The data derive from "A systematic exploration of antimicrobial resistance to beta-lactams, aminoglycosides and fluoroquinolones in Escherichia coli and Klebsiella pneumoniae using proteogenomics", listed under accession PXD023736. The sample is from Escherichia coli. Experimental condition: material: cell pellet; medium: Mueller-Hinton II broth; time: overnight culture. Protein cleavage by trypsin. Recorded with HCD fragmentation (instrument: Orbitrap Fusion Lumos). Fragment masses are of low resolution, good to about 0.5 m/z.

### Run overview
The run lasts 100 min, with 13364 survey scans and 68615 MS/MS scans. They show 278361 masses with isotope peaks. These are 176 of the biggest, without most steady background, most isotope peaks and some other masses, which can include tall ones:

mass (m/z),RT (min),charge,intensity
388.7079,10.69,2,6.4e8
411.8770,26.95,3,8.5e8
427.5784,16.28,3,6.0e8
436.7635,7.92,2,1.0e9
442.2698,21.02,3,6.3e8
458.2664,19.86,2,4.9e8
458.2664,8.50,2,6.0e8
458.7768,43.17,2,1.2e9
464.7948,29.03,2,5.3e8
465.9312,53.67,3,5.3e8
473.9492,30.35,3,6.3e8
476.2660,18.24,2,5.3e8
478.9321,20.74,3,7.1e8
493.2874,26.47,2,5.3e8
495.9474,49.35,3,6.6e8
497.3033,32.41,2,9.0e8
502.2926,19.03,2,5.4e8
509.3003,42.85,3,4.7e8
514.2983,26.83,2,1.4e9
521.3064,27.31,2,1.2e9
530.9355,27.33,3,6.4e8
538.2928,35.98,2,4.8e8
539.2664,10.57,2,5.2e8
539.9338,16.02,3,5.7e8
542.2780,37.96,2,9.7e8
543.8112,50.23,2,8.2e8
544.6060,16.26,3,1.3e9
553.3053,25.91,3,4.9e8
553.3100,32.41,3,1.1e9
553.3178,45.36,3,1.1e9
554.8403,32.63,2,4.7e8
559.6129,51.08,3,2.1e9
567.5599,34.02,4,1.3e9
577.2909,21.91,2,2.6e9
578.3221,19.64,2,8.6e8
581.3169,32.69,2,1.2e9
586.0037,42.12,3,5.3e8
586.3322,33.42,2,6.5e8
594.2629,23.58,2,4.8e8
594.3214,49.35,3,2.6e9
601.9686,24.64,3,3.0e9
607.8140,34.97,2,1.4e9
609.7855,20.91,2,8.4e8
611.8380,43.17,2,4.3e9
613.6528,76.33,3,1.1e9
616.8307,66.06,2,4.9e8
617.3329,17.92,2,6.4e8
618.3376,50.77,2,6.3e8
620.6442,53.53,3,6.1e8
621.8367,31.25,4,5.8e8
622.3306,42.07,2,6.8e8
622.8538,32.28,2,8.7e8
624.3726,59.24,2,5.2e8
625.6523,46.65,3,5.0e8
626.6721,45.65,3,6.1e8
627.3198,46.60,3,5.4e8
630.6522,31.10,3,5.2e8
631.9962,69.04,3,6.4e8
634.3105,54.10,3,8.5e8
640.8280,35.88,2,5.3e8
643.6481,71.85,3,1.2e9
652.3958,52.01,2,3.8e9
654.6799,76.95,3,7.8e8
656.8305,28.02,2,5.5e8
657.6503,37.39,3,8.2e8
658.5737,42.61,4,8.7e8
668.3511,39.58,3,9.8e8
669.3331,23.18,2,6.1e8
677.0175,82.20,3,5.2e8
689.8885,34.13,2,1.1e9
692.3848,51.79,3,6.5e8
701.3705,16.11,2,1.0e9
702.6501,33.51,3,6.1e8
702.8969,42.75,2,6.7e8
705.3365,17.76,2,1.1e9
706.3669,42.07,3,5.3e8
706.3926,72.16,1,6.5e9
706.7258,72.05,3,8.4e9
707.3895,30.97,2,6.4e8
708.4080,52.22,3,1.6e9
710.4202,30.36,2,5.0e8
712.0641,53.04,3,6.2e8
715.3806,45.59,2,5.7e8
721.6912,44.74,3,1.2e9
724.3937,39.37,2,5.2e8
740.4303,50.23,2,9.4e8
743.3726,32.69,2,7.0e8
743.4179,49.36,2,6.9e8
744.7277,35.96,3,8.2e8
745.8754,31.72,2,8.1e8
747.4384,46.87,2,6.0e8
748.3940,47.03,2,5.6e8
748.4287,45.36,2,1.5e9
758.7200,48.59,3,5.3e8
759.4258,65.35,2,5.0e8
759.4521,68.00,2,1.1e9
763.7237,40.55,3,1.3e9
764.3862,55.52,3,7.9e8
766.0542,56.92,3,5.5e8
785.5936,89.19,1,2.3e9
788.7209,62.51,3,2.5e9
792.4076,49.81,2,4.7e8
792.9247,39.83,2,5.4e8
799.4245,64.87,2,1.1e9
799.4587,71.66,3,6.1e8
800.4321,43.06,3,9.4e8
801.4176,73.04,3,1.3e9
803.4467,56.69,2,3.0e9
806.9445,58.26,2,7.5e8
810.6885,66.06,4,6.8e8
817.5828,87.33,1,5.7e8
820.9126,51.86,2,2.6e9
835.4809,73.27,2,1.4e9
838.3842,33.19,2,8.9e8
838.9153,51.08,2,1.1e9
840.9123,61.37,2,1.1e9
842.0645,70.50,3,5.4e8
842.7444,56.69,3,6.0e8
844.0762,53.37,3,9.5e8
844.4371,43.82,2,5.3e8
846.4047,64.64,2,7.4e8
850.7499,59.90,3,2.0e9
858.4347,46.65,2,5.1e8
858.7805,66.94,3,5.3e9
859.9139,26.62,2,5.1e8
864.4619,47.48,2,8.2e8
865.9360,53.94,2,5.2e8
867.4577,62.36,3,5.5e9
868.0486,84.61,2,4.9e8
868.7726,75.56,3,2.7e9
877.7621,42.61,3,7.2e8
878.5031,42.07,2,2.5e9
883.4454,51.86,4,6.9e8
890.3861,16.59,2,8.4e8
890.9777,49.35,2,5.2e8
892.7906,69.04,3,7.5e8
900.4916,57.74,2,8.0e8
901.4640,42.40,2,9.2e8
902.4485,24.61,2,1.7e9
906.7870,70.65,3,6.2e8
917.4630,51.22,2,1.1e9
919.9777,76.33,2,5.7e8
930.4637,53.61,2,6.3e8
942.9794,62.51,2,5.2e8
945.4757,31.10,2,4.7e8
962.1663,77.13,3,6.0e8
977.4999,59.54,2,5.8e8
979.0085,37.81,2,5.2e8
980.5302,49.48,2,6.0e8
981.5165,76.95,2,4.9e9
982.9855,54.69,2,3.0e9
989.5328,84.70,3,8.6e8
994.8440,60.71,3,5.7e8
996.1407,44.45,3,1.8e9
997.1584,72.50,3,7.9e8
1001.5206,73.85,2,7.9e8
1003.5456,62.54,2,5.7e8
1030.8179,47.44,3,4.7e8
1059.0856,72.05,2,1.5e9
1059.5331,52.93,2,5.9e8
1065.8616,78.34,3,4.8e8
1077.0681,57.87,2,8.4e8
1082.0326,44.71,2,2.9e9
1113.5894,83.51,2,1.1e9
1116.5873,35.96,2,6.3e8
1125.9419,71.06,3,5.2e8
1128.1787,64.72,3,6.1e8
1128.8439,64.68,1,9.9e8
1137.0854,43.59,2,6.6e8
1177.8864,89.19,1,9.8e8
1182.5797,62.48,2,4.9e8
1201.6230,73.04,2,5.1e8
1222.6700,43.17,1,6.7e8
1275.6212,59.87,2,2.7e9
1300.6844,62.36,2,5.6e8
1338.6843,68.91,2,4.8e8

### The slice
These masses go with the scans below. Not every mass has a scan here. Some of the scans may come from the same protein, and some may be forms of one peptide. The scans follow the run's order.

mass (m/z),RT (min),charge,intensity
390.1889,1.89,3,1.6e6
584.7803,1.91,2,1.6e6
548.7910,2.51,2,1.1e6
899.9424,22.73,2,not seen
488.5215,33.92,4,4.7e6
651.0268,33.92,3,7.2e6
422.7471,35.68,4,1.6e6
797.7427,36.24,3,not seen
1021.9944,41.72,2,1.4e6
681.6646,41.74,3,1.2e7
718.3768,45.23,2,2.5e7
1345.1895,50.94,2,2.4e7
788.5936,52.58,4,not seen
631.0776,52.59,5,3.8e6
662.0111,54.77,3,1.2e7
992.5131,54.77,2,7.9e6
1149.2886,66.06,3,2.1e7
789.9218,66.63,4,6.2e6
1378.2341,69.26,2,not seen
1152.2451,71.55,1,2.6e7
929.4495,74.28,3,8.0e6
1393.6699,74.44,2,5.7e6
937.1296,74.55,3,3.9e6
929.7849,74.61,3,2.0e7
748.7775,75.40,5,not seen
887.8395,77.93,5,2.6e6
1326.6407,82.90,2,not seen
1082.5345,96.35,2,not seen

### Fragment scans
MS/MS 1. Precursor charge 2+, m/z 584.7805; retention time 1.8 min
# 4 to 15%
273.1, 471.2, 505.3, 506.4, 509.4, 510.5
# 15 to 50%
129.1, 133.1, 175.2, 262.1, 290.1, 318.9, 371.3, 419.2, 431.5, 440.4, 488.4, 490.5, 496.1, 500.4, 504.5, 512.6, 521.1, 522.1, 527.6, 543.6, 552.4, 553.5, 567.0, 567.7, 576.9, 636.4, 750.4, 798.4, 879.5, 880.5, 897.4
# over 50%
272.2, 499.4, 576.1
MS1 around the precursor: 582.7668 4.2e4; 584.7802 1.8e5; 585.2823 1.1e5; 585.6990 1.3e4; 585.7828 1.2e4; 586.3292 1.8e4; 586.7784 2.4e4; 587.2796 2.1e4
Ranked matches:
- C(+57.02)EENHKVPR (0.99)
Protein: Putative NAD(P)H nitroreductase YdjA (ydjA, P0ACY2)
Peak identities:
272.2: y2
576.1: precursor-H2O++
499.4: y4
371.3: y3
879.5: y7
636.4: y5
175.2: y1
290.1: b2
262.1: a2
750.4: y6
798.4: b6
880.5: y7 M+1
419.2: b3
500.4: y4 M+1
897.4: b7
318.9: y5++
133.1: a1

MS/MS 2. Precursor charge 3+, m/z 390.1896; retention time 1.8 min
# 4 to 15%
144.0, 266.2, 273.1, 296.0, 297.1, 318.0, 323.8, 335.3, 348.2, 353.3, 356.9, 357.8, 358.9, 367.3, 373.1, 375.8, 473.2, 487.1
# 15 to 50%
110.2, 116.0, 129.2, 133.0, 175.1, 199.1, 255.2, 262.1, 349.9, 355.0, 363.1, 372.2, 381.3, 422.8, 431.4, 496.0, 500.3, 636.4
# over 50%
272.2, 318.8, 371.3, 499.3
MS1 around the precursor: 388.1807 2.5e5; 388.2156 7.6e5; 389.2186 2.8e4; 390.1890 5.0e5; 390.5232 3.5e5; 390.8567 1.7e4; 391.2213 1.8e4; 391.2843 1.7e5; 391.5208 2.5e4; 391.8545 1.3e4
The same neutral mass as scan 1, in a different charge state and at about the same time. Shared peaks include scan 1's y1, y2, y3, y4, y5 and y5++.
Ranked matches:
- C(+57.02)EENHKVPR (0.99)
Protein: Putative NAD(P)H nitroreductase YdjA (ydjA, P0ACY2)
Peak identities:
272.2: y2
499.3: y4
371.3: y3
318.8: y5++
175.1: y1
133.0: a1
255.2: y2-NH3
372.2: y3 M+1
500.3: y4 M+1
262.1: a2
110.2: immonium H
636.4: y5
375.8: y6++
353.3: y3-H2O

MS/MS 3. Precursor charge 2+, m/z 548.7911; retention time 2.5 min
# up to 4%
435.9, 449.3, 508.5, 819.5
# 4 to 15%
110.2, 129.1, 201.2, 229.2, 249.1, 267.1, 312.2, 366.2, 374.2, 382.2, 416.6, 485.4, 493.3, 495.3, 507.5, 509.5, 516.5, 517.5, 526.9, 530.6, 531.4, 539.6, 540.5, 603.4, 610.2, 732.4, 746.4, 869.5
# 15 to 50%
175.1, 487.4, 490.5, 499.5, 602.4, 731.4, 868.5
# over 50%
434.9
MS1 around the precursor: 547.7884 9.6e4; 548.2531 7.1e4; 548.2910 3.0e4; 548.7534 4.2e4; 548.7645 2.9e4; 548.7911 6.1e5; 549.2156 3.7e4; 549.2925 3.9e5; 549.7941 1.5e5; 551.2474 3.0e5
Ranked matches:
- VEHEDIAKR (0.99)
Protein: Aminopeptidase N (pepN, P04825)
Peak identities:
434.9: y7++
731.4: y6
490.5: y8-H2O++
602.4: y5
175.1: y1
499.5: y8++
868.5: y7
487.4: y4
732.4: y6 M+1
201.2: a2
366.2: b3
539.6: precursor-H2O++
869.5: y7 M+1
374.2: y3
603.4: y5 M+1
110.2: immonium H
495.3: b4
229.2: b2
610.2: b5

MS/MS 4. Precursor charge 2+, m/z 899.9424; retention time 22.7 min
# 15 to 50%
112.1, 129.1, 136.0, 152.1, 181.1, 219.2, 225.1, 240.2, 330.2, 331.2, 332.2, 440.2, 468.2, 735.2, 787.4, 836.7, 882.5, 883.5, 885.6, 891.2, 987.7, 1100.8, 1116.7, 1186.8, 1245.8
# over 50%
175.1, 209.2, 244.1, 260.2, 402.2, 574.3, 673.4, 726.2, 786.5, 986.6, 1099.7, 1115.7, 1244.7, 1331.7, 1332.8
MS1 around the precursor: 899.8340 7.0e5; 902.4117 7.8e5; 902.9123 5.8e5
Ranked matches:
- MQAHSEETVIVGDNLR (0.99)
Protein: Ribonucleotide monophosphatase NagD (nagD, P0AF25)
Peak identities:
1331.7: y12
402.2: y3
1332.8: y12 M+1
175.1: y1
574.3: y5
786.5: y7
260.2: b2
986.6: y9
1244.7: y11
673.4: y6
1115.7: y10
987.7: y9 M+1
1245.8: y11 M+1
331.2: b3
468.2: b4
440.2: a4
885.6: y8
1116.7: y10 M+1
891.2: precursor-H2O++

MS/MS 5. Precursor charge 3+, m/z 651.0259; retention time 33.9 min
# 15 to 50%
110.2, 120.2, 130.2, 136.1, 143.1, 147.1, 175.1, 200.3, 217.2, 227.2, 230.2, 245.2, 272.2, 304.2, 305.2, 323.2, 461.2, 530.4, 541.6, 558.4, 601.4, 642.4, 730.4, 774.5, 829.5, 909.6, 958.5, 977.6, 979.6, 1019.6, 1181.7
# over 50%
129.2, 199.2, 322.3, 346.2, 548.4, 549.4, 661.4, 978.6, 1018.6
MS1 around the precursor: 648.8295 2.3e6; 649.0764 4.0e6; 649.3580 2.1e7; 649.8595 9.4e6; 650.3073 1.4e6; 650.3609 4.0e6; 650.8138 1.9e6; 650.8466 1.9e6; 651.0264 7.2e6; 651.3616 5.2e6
Ranked matches:
- IIADKTKYPFLLSN(+0.98)GNR (0.98)
Protein: a variant or close relative of Aminopeptidase N (pepN, P04825)
Peak identities:
199.2: a2
548.4: y5
346.2: y3
1018.6: y9
661.4: y6
136.1: immonium Y
774.5: y7
227.2: b2
1019.6: y9 M+1
461.2: y4
175.1: y1
642.4: b6
1181.7: y10
272.2: y2-NH3
120.2: immonium F

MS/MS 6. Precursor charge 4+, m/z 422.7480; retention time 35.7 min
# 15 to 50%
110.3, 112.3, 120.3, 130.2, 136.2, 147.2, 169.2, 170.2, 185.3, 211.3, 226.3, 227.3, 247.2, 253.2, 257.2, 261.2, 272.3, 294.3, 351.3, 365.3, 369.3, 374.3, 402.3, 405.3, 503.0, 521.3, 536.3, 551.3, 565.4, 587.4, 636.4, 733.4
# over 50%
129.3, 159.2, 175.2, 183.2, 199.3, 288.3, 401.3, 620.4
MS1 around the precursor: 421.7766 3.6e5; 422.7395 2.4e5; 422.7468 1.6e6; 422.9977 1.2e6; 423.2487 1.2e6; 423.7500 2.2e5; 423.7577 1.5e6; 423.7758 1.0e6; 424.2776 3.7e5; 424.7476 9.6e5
Ranked matches:
- KPFYVGKPSPWIIR (0.99)
Protein: Ribonucleotide monophosphatase NagD (nagD, P0AF25)
Peak identities:
401.3: y3
175.2: y1
288.3: y2
159.2: immonium W
120.3: immonium F
136.2: immonium Y
551.3: b10++
294.3: y4++
226.3: b2
536.3: b4
402.3: y3 M+1
587.4: y4
503.0: b9++

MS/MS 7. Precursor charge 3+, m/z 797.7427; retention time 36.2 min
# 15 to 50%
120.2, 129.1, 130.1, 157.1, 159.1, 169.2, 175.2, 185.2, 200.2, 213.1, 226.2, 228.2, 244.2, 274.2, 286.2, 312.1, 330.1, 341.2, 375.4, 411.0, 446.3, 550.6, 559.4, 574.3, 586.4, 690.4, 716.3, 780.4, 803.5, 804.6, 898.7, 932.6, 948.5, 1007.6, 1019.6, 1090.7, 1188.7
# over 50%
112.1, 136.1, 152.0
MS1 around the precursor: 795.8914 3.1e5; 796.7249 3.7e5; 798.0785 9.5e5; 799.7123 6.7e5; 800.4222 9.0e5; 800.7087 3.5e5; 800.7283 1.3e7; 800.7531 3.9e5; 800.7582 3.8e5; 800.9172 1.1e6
Ranked matches:
- ERFSAVLEQGAIAAGSDDKAIDK (0.99)
Protein: Putative NAD(P)H nitroreductase YdjA (ydjA, P0ACY2)
Peak identities:
129.1: y1-H2O
690.4: b6
1188.7: b11
559.4: b10++
286.2: b2
1090.7: y11
574.3: y5 or b5-NH3
1019.6: y10
803.5: b7
932.6: b8
446.3: y4
948.5: y9
244.2: y2-H2O
375.4: y3
120.2: immonium F

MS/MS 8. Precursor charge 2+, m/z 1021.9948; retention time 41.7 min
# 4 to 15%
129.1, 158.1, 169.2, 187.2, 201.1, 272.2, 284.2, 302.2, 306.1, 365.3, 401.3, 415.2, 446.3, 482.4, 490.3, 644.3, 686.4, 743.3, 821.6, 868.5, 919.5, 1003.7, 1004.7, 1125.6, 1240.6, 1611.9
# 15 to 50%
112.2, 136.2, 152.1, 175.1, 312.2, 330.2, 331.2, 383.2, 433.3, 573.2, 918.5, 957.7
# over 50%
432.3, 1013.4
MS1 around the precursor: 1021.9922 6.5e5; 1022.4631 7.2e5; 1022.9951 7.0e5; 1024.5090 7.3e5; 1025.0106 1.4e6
Ranked matches:
- EGLTVFRDQEFSSDLGSR (0.90)
Protein: Aminopeptidase N (pepN, P04825)
Peak identities:
432.3: y4
1013.4: precursor-H2O++
175.1: y1
957.7: y17++
918.5: b8
383.2: b4-H2O
433.3: y4 M+1
1240.6: y11
1611.9: b14
482.4: b5-H2O
401.3: b4
1125.6: y10
158.1: y1-NH3
919.5: b8 M+1
272.2: a3
868.5: y8
169.2: b2-H2O
302.2: y3-NH3
415.2: y4-NH3
187.2: b2
490.3: y9-H2O++

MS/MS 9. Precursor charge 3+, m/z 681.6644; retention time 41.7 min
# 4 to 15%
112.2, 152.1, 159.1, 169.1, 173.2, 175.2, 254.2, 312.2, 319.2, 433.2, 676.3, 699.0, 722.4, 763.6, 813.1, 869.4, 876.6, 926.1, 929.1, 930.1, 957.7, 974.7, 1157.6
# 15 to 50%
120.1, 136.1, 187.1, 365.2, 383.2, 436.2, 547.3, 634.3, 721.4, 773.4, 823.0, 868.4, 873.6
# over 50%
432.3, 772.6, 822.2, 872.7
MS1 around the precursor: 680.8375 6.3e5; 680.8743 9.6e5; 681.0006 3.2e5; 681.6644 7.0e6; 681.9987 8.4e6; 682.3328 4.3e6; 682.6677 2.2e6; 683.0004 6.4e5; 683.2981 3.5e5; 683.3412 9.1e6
The same neutral mass as scan 8, in a different charge state and at about the same time. Recurring here: that scan's b2, y1, y4, y8 and y17++.
Ranked matches:
- EGLTVFRDQEFSSDLGSR (0.99)
Protein: Aminopeptidase N (pepN, P04825)
Peak identities:
772.6: y13++
872.7: y15++
822.2: y14++
432.3: y4
721.4: y7
120.1: immonium F
383.2: b4-H2O
187.1: b2
868.4: y8
634.3: y6
547.3: y5
869.4: y8 M+1
722.4: y7 M+1
169.1: b2-H2O
319.2: y3
699.0: y12++
433.2: y4 M+1
957.7: y17++
175.2: y1
929.1: y16++
813.1: y14-H2O++
926.1: b17-H2O++
159.1: a2

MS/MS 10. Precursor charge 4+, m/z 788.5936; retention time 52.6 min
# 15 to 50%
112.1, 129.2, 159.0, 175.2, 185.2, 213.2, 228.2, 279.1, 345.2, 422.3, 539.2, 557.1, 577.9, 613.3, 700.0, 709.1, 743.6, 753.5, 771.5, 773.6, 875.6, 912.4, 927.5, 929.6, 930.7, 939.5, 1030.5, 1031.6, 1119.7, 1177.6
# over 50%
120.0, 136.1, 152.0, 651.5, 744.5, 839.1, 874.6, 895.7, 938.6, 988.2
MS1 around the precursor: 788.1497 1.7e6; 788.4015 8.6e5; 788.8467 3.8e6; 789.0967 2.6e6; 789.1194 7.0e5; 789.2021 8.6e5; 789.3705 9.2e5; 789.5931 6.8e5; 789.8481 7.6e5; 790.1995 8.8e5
Ranked matches:
- HDGSAATC(+57.02)DDFVQAMEDASNVDLSHFRR (0.90)
Protein: Aminopeptidase N (pepN, P04825)
Peak identities:
839.1: y14++
874.6: y15++
120.0: immonium F
938.6: y16++
651.5: y11++
895.7: y23+++
988.2: y17++
1030.5: b10
175.2: y1
709.1: y12++
539.2: b6
773.6: y13++
1177.6: b11
1031.6: b10 M+1

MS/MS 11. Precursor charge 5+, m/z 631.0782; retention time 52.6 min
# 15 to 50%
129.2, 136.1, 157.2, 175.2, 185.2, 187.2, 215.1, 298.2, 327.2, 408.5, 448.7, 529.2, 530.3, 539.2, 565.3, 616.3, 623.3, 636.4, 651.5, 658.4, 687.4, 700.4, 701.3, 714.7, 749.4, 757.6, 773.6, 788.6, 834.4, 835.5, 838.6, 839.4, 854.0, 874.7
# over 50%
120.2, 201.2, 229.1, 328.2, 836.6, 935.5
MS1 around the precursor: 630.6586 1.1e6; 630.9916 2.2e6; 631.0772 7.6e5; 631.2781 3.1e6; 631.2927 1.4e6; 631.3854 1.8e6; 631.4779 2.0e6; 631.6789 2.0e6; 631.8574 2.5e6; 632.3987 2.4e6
Same neutral mass as scan 10, at another charge and at about the same time. Shared peaks include that scan's b6, y1, y11++, y13++ and y15++.
Ranked matches:
- HDGSAATC(+57.02)DDFVQAMEDASNVDLSHFRR (0.90)
Protein: Aminopeptidase N (pepN, P04825)
Peak identities:
120.2: immonium F
175.2: y1
651.5: y11++
773.6: y13++
157.2: y1-H2O
408.5: y6++
539.2: b6
874.7: y15++

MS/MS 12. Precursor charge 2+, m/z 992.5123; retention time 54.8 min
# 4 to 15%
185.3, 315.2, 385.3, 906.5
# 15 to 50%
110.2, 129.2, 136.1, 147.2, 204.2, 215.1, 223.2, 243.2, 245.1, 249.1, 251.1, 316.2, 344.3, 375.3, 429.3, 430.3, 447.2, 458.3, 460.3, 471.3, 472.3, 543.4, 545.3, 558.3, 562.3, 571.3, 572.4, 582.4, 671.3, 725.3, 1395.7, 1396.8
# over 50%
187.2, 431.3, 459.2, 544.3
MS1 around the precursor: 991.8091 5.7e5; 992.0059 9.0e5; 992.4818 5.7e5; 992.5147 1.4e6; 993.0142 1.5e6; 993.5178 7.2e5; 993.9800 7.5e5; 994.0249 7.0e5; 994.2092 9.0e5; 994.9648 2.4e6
Ranked matches:
- QPLHIPFAIELYDNEGK (0.90)
Protein: Aminopeptidase N (pepN, P04825)
Peak identities:
459.2: b4-NH3
187.2: y2-NH3
544.3: y5-H2O
572.4: b5-NH3
458.3: b4-H2O
129.2: y1-H2O
136.1: immonium Y
316.2: y3-NH3
110.2: immonium H
1395.7: y12
204.2: y2
725.3: y6
571.3: b5-H2O
562.3: y5
460.3: b4-NH3 M+1
447.2: y4
429.3: y4-H2O
1396.8: y12 M+1
147.2: y1
315.2: y3-H2O

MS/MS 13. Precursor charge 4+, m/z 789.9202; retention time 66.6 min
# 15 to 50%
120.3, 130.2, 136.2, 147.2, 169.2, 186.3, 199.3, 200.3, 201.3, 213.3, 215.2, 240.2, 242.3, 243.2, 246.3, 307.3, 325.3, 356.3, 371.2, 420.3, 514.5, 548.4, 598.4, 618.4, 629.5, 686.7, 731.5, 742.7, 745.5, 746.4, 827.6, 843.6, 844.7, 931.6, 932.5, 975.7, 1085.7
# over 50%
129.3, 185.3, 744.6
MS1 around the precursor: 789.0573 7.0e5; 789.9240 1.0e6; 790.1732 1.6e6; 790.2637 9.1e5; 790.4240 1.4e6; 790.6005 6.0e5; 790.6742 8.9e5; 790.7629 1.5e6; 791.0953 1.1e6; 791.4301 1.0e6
Ranked matches:
- GQKPGEGYNIQQMLEILTAQNVPVKLC(+57.02)K (0.90)
Protein: Protein YchN (ychN, P0AB53)
Peak identities:
129.3: y1-H2O
744.6: y6
745.5: y6 M+1
931.6: b9
136.2: immonium Y
629.5: y5-H2O or y11++
548.4: y4
843.6: y7
147.2: y1
169.2: b2-NH3
307.3: y2
420.3: y3
742.7: y13++
1085.7: y9
932.5: b9 M+1

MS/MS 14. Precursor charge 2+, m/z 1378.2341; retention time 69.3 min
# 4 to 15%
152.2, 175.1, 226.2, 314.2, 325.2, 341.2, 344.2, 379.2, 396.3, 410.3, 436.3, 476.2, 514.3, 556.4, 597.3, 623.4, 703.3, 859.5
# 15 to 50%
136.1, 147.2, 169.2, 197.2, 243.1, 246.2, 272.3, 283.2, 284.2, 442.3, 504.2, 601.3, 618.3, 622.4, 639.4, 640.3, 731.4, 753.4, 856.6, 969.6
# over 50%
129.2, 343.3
Compared with scan 13, this peptide measures about 401.20 Da lighter. Shared peaks include scan 13's y1. Shifted by that mass: that scan's y6 to 343.3 (y3 here), y7 to 442.3 (y4 here).
Ranked matches:
- GQKPGEGYNIQQMLEILTAQNVPVK (0.90)
Protein: Protein YchN (ychN, P0AB53)
Peak identities:
343.3: y3
129.2: y1-H2O
169.2: b2-NH3
147.2: y1
856.6: y8
442.3: y4
969.6: y9
136.1: immonium Y
246.2: y2
597.3: b6
325.2: y3-H2O
556.4: y5
314.2: b3

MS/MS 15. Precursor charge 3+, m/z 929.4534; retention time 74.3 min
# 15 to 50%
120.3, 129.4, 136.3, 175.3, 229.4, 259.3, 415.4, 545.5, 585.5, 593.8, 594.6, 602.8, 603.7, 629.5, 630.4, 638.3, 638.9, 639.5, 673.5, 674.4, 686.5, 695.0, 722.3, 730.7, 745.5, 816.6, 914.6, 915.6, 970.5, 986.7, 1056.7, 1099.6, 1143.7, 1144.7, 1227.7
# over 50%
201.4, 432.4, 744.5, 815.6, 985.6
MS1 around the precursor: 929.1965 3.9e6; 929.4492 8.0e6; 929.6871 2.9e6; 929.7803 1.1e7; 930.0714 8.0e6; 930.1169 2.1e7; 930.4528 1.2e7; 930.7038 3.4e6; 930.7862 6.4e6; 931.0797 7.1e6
Ranked matches:
- QYHEANNMTDALAALSAAVAAQLPC(+57.02)R (0.65)
- QFHEANNM(+15.99)TDALAALSAAVAAQLPC(+57.02)R (0.35)
The fragments do not clearly separate these candidates.
Protein: a variant or close relative of Aminopeptidase N (pepN, P04825), if the peptide is right
Peak identities for the first candidate:
815.6: y7
432.4: y3
744.5: y6
985.6: y9
638.3: b11++
602.8: b10++
914.6: y8
1143.7: y11
730.7: b13++
545.5: y4
673.5: y5
1056.7: y10
175.3: y1
1144.7: y11 M+1
816.6: y7 M+1
915.6: y8 M+1
745.5: y6 M+1
695.0: b12++
136.3: immonium Y
970.5: b8-H2O
674.4: y5 M+1

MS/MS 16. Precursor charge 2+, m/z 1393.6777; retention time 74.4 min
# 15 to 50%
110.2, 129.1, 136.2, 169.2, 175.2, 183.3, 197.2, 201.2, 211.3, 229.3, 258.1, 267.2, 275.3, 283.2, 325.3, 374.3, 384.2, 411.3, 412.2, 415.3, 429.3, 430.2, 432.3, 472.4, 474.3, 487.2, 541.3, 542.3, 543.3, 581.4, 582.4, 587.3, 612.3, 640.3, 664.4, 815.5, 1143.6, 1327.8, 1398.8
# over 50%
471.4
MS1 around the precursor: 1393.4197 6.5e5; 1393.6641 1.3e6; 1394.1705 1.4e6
Ranked matches:
- QYHEANNMTDALAALSAAVAAQLPC(+57.02)R (0.90)
Protein: a variant or close relative of Aminopeptidase N (pepN, P04825)
Peak identities:
275.3: b2-NH3
432.3: y3
429.3: b3
541.3: b4-NH3
412.2: b3-NH3
110.2: immonium H
612.3: b5-NH3
136.2: immonium Y
1143.6: y11
415.3: y3-NH3
411.3: b3-H2O
1398.8: y14
664.4: y13++
815.5: y7
1327.8: y13
175.2: y1

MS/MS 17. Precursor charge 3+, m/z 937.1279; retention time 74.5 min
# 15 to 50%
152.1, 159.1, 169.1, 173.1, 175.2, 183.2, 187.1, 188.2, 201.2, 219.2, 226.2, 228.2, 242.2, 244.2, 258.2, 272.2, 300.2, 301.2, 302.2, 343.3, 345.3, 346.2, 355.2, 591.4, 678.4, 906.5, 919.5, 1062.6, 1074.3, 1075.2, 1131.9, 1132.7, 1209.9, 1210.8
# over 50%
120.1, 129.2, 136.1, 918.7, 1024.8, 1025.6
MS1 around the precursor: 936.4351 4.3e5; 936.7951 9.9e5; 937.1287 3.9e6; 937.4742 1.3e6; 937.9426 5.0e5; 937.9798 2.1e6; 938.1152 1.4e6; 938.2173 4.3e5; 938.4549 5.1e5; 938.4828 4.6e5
Ranked matches:
- FATAGVDVPDSVFYTSAMATADFLRR as its M+1 isotope (0.90)
Protein: Ribonucleotide monophosphatase NagD (nagD, P0AF25)
Peak identities:
1024.8: y18++
918.7: y16++
120.1: immonium F
136.1: immonium Y
1074.3: y19++
175.2: y1
1131.9: y20++
591.4: y4
219.2: b2
302.2: b3-H2O
1209.9: y22++
1062.6: y9-H2O
201.2: b2-H2O

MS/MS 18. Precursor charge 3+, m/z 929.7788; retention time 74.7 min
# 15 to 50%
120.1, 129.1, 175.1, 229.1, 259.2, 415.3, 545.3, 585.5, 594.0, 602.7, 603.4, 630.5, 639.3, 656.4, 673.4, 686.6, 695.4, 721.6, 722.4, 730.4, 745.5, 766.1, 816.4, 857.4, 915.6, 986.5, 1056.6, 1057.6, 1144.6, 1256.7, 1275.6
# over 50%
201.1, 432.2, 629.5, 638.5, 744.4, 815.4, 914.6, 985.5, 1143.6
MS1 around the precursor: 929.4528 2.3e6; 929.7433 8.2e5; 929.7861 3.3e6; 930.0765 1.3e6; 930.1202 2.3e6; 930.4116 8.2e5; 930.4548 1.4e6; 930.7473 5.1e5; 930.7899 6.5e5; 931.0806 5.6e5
Ranked matches:
- QYHEANNMTDALAALSAAVAAQLPC(+57.02)R as its M+1 isotope (0.65)
- QYHEAN(+0.98)NMTDALAALSAAVAAQLPC(+57.02)R (0.10)
- QYHEANN(+0.98)MTDALAALSAAVAAQLPC(+57.02)R (0.10)
Protein: a variant or close relative of Aminopeptidase N (pepN, P04825)
Peak identities for the first candidate:
638.5: b11++
432.2: y3
815.4: y7
985.5: y9
744.4: y6
914.6: y8
1143.6: y11
1056.6: y10
602.7: b10++
545.3: y4
673.4: y5
816.4: y7 M+1
730.4: b13++
1144.6: y11 M+1
857.4: b7
175.1: y1
915.6: y8 M+1
1256.7: y12
766.1: b14++
745.5: y6 M+1
1275.6: b11

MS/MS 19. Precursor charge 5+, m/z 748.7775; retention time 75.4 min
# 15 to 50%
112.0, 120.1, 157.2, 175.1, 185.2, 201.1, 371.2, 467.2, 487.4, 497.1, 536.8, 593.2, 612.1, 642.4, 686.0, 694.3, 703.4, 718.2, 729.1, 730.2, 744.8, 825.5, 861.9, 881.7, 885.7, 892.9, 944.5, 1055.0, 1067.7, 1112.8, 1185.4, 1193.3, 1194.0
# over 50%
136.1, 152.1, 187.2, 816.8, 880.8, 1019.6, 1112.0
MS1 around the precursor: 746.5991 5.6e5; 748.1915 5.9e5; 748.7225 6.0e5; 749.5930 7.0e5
Ranked matches:
- TLATELADELLAIYNAN(+0.98)YQSEYRVEHEDIAKR (0.30)
- TLATELADELLAIYNANYQSEYR(+0.98)VEHEDIAKR (0.20)
- TLATELADELLAIYNANYQ(+0.98)SEYRVEHEDIAKR (0.20)
The doubt is over which residue is modified.
Protein: Aminopeptidase N (pepN, P04825), if the peptide is right
Peak identities for the first candidate:
136.1: immonium Y
1112.0: y18++
880.8: y14++
187.2: a2
152.1: y2++
1019.6: y16++
175.1: y1
157.2: y1-H2O
1194.0: y19++
944.5: b9
487.4: y4
1055.0: y17++ or b19++

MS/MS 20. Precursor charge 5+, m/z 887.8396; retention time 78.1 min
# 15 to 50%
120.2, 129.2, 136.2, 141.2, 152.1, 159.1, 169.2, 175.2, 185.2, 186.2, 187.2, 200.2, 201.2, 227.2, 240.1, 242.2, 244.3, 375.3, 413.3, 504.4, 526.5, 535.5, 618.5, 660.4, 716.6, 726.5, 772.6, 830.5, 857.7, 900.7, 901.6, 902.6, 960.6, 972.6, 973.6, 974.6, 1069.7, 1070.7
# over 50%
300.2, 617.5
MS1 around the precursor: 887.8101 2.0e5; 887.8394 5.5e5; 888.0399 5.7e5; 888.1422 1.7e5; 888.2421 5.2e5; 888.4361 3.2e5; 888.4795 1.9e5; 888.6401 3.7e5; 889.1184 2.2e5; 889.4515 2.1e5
Ranked matches:
- DALMQEYDDKWHQDGLVMDKWFILQATSPAANVLETVR as its M+1 isotope (0.85)
Protein: Aminopeptidase N (pepN, P04825) (or a close relative)
Peak identities:
617.5: y5
300.2: b3
504.4: y4
136.2: immonium Y
973.6: b16++
830.5: y7
187.2: b2
120.2: immonium F
618.5: y5 M+1
901.6: y8
1069.7: y10
169.2: b2-H2O
535.5: y10++
175.2: y1
1070.7: y10 M+1
716.6: y6
375.3: y3
902.6: y8 M+1
972.6: y9
660.4: a6
413.3: b4-H2O

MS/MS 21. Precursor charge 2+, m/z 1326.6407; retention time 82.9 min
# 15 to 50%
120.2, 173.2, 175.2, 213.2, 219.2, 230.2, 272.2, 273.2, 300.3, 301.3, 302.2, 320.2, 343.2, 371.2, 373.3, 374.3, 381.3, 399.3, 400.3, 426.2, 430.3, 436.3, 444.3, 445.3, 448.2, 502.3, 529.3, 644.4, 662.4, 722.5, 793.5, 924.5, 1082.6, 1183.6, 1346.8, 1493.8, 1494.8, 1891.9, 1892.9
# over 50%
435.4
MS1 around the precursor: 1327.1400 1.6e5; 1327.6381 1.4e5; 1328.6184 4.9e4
Ranked matches:
- FATAGVDVPDSVFYTSAMATADFLR (0.99)
Protein: Ribonucleotide monophosphatase NagD (nagD, P0AF25)
Peak identities:
435.4: y3
302.2: b3-H2O
175.2: y1
219.2: b2
1183.6: y11
373.3: b4-H2O
320.2: b3
644.4: b7-H2O
1082.6: y10
662.4: b7
1493.8: y13
430.3: b5-H2O
1346.8: y12
529.3: b6-H2O
436.3: y3 M+1
1494.8: y13 M+1
793.5: y7
1892.9: y17 M+1
722.5: y6
924.5: y8
1891.9: y17
448.2: b5

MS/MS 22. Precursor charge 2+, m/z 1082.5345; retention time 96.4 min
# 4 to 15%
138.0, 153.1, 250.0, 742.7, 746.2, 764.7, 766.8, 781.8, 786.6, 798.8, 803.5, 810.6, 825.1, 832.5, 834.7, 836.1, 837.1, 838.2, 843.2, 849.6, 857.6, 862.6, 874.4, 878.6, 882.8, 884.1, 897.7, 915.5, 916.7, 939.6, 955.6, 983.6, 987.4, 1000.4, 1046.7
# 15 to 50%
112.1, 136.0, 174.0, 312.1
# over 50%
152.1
Ranked matches: unidentified

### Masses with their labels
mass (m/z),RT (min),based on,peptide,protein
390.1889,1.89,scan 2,C(+57.02)EENHKVPR,ydjA
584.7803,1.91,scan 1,C(+57.02)EENHKVPR,ydjA
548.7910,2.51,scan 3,VEHEDIAKR,pepN
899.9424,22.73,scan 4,MQAHSEETVIVGDNLR,nagD
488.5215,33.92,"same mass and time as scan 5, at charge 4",IIADKTKYPFLLSN(+0.98)GNR,a variant or close relative of pepN
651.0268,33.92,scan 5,IIADKTKYPFLLSN(+0.98)GNR,a variant or close relative of pepN
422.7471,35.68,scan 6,KPFYVGKPSPWIIR,nagD
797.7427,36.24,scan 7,ERFSAVLEQGAIAAGSDDKAIDK,ydjA
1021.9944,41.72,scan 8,EGLTVFRDQEFSSDLGSR,pepN
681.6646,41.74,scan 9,EGLTVFRDQEFSSDLGSR,pepN
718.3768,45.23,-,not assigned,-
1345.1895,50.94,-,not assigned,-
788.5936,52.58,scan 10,HDGSAATC(+57.02)DDFVQAMEDASNVDLSHFRR,pepN
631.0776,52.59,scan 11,HDGSAATC(+57.02)DDFVQAMEDASNVDLSHFRR,pepN
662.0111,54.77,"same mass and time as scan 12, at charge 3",QPLHIPFAIELYDNEGK,pepN
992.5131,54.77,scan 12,QPLHIPFAIELYDNEGK,pepN
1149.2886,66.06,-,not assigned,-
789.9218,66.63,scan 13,GQKPGEGYNIQQMLEILTAQNVPVKLC(+57.02)K,ychN
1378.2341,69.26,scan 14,GQKPGEGYNIQQMLEILTAQNVPVK,ychN
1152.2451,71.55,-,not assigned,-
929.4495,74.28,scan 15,QYHEANNMTDALAALSAAVAAQLPC(+57.02)R (uncertain),"a variant or close relative of pepN, if the peptide is right"
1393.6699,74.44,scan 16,QYHEANNMTDALAALSAAVAAQLPC(+57.02)R,a variant or close relative of pepN
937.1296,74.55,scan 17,FATAGVDVPDSVFYTSAMATADFLRR as its M+1 isotope,nagD
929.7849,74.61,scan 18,QYHEANNMTDALAALSAAVAAQLPC(+57.02)R as its M+1 isotope (modification uncertain),a variant or close relative of pepN
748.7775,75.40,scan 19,TLATELADELLAIYNAN(+0.98)YQSEYRVEHEDIAKR (only a guess),"pepN, if the peptide is right"
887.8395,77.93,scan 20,DALMQEYDDKWHQDGLVMDKWFILQATSPAANVLETVR as its M+1 isotope,pepN (or a close relative)
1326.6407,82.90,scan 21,FATAGVDVPDSVFYTSAMATADFLR,nagD
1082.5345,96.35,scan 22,not assigned,-

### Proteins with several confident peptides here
- Scans 1, 2 and 7: 2 peptides of Putative NAD(P)H nitroreductase YdjA (ydjA, P0ACY2). These scans cover residues 56-78 and 96-104 of its 183 residues.
- Scans 3, 5, 8, 9, 10, 11, 12, 16, 18 and 20: 7 peptides of Aminopeptidase N (pepN, P04825) or of its close relatives. Scans 15 and 19 may belong here too.
- Scans 4, 6, 17 and 21: 4 peptides of Ribonucleotide monophosphatase NagD (nagD, P0AF25). These scans cover residues 56-81, 170-183 and 189-204 of its 250 residues.
- Scans 13 and 14: 2 peptides of Protein YchN (ychN, P0AB53). These scans cover residues 52-79 of its 117 residues.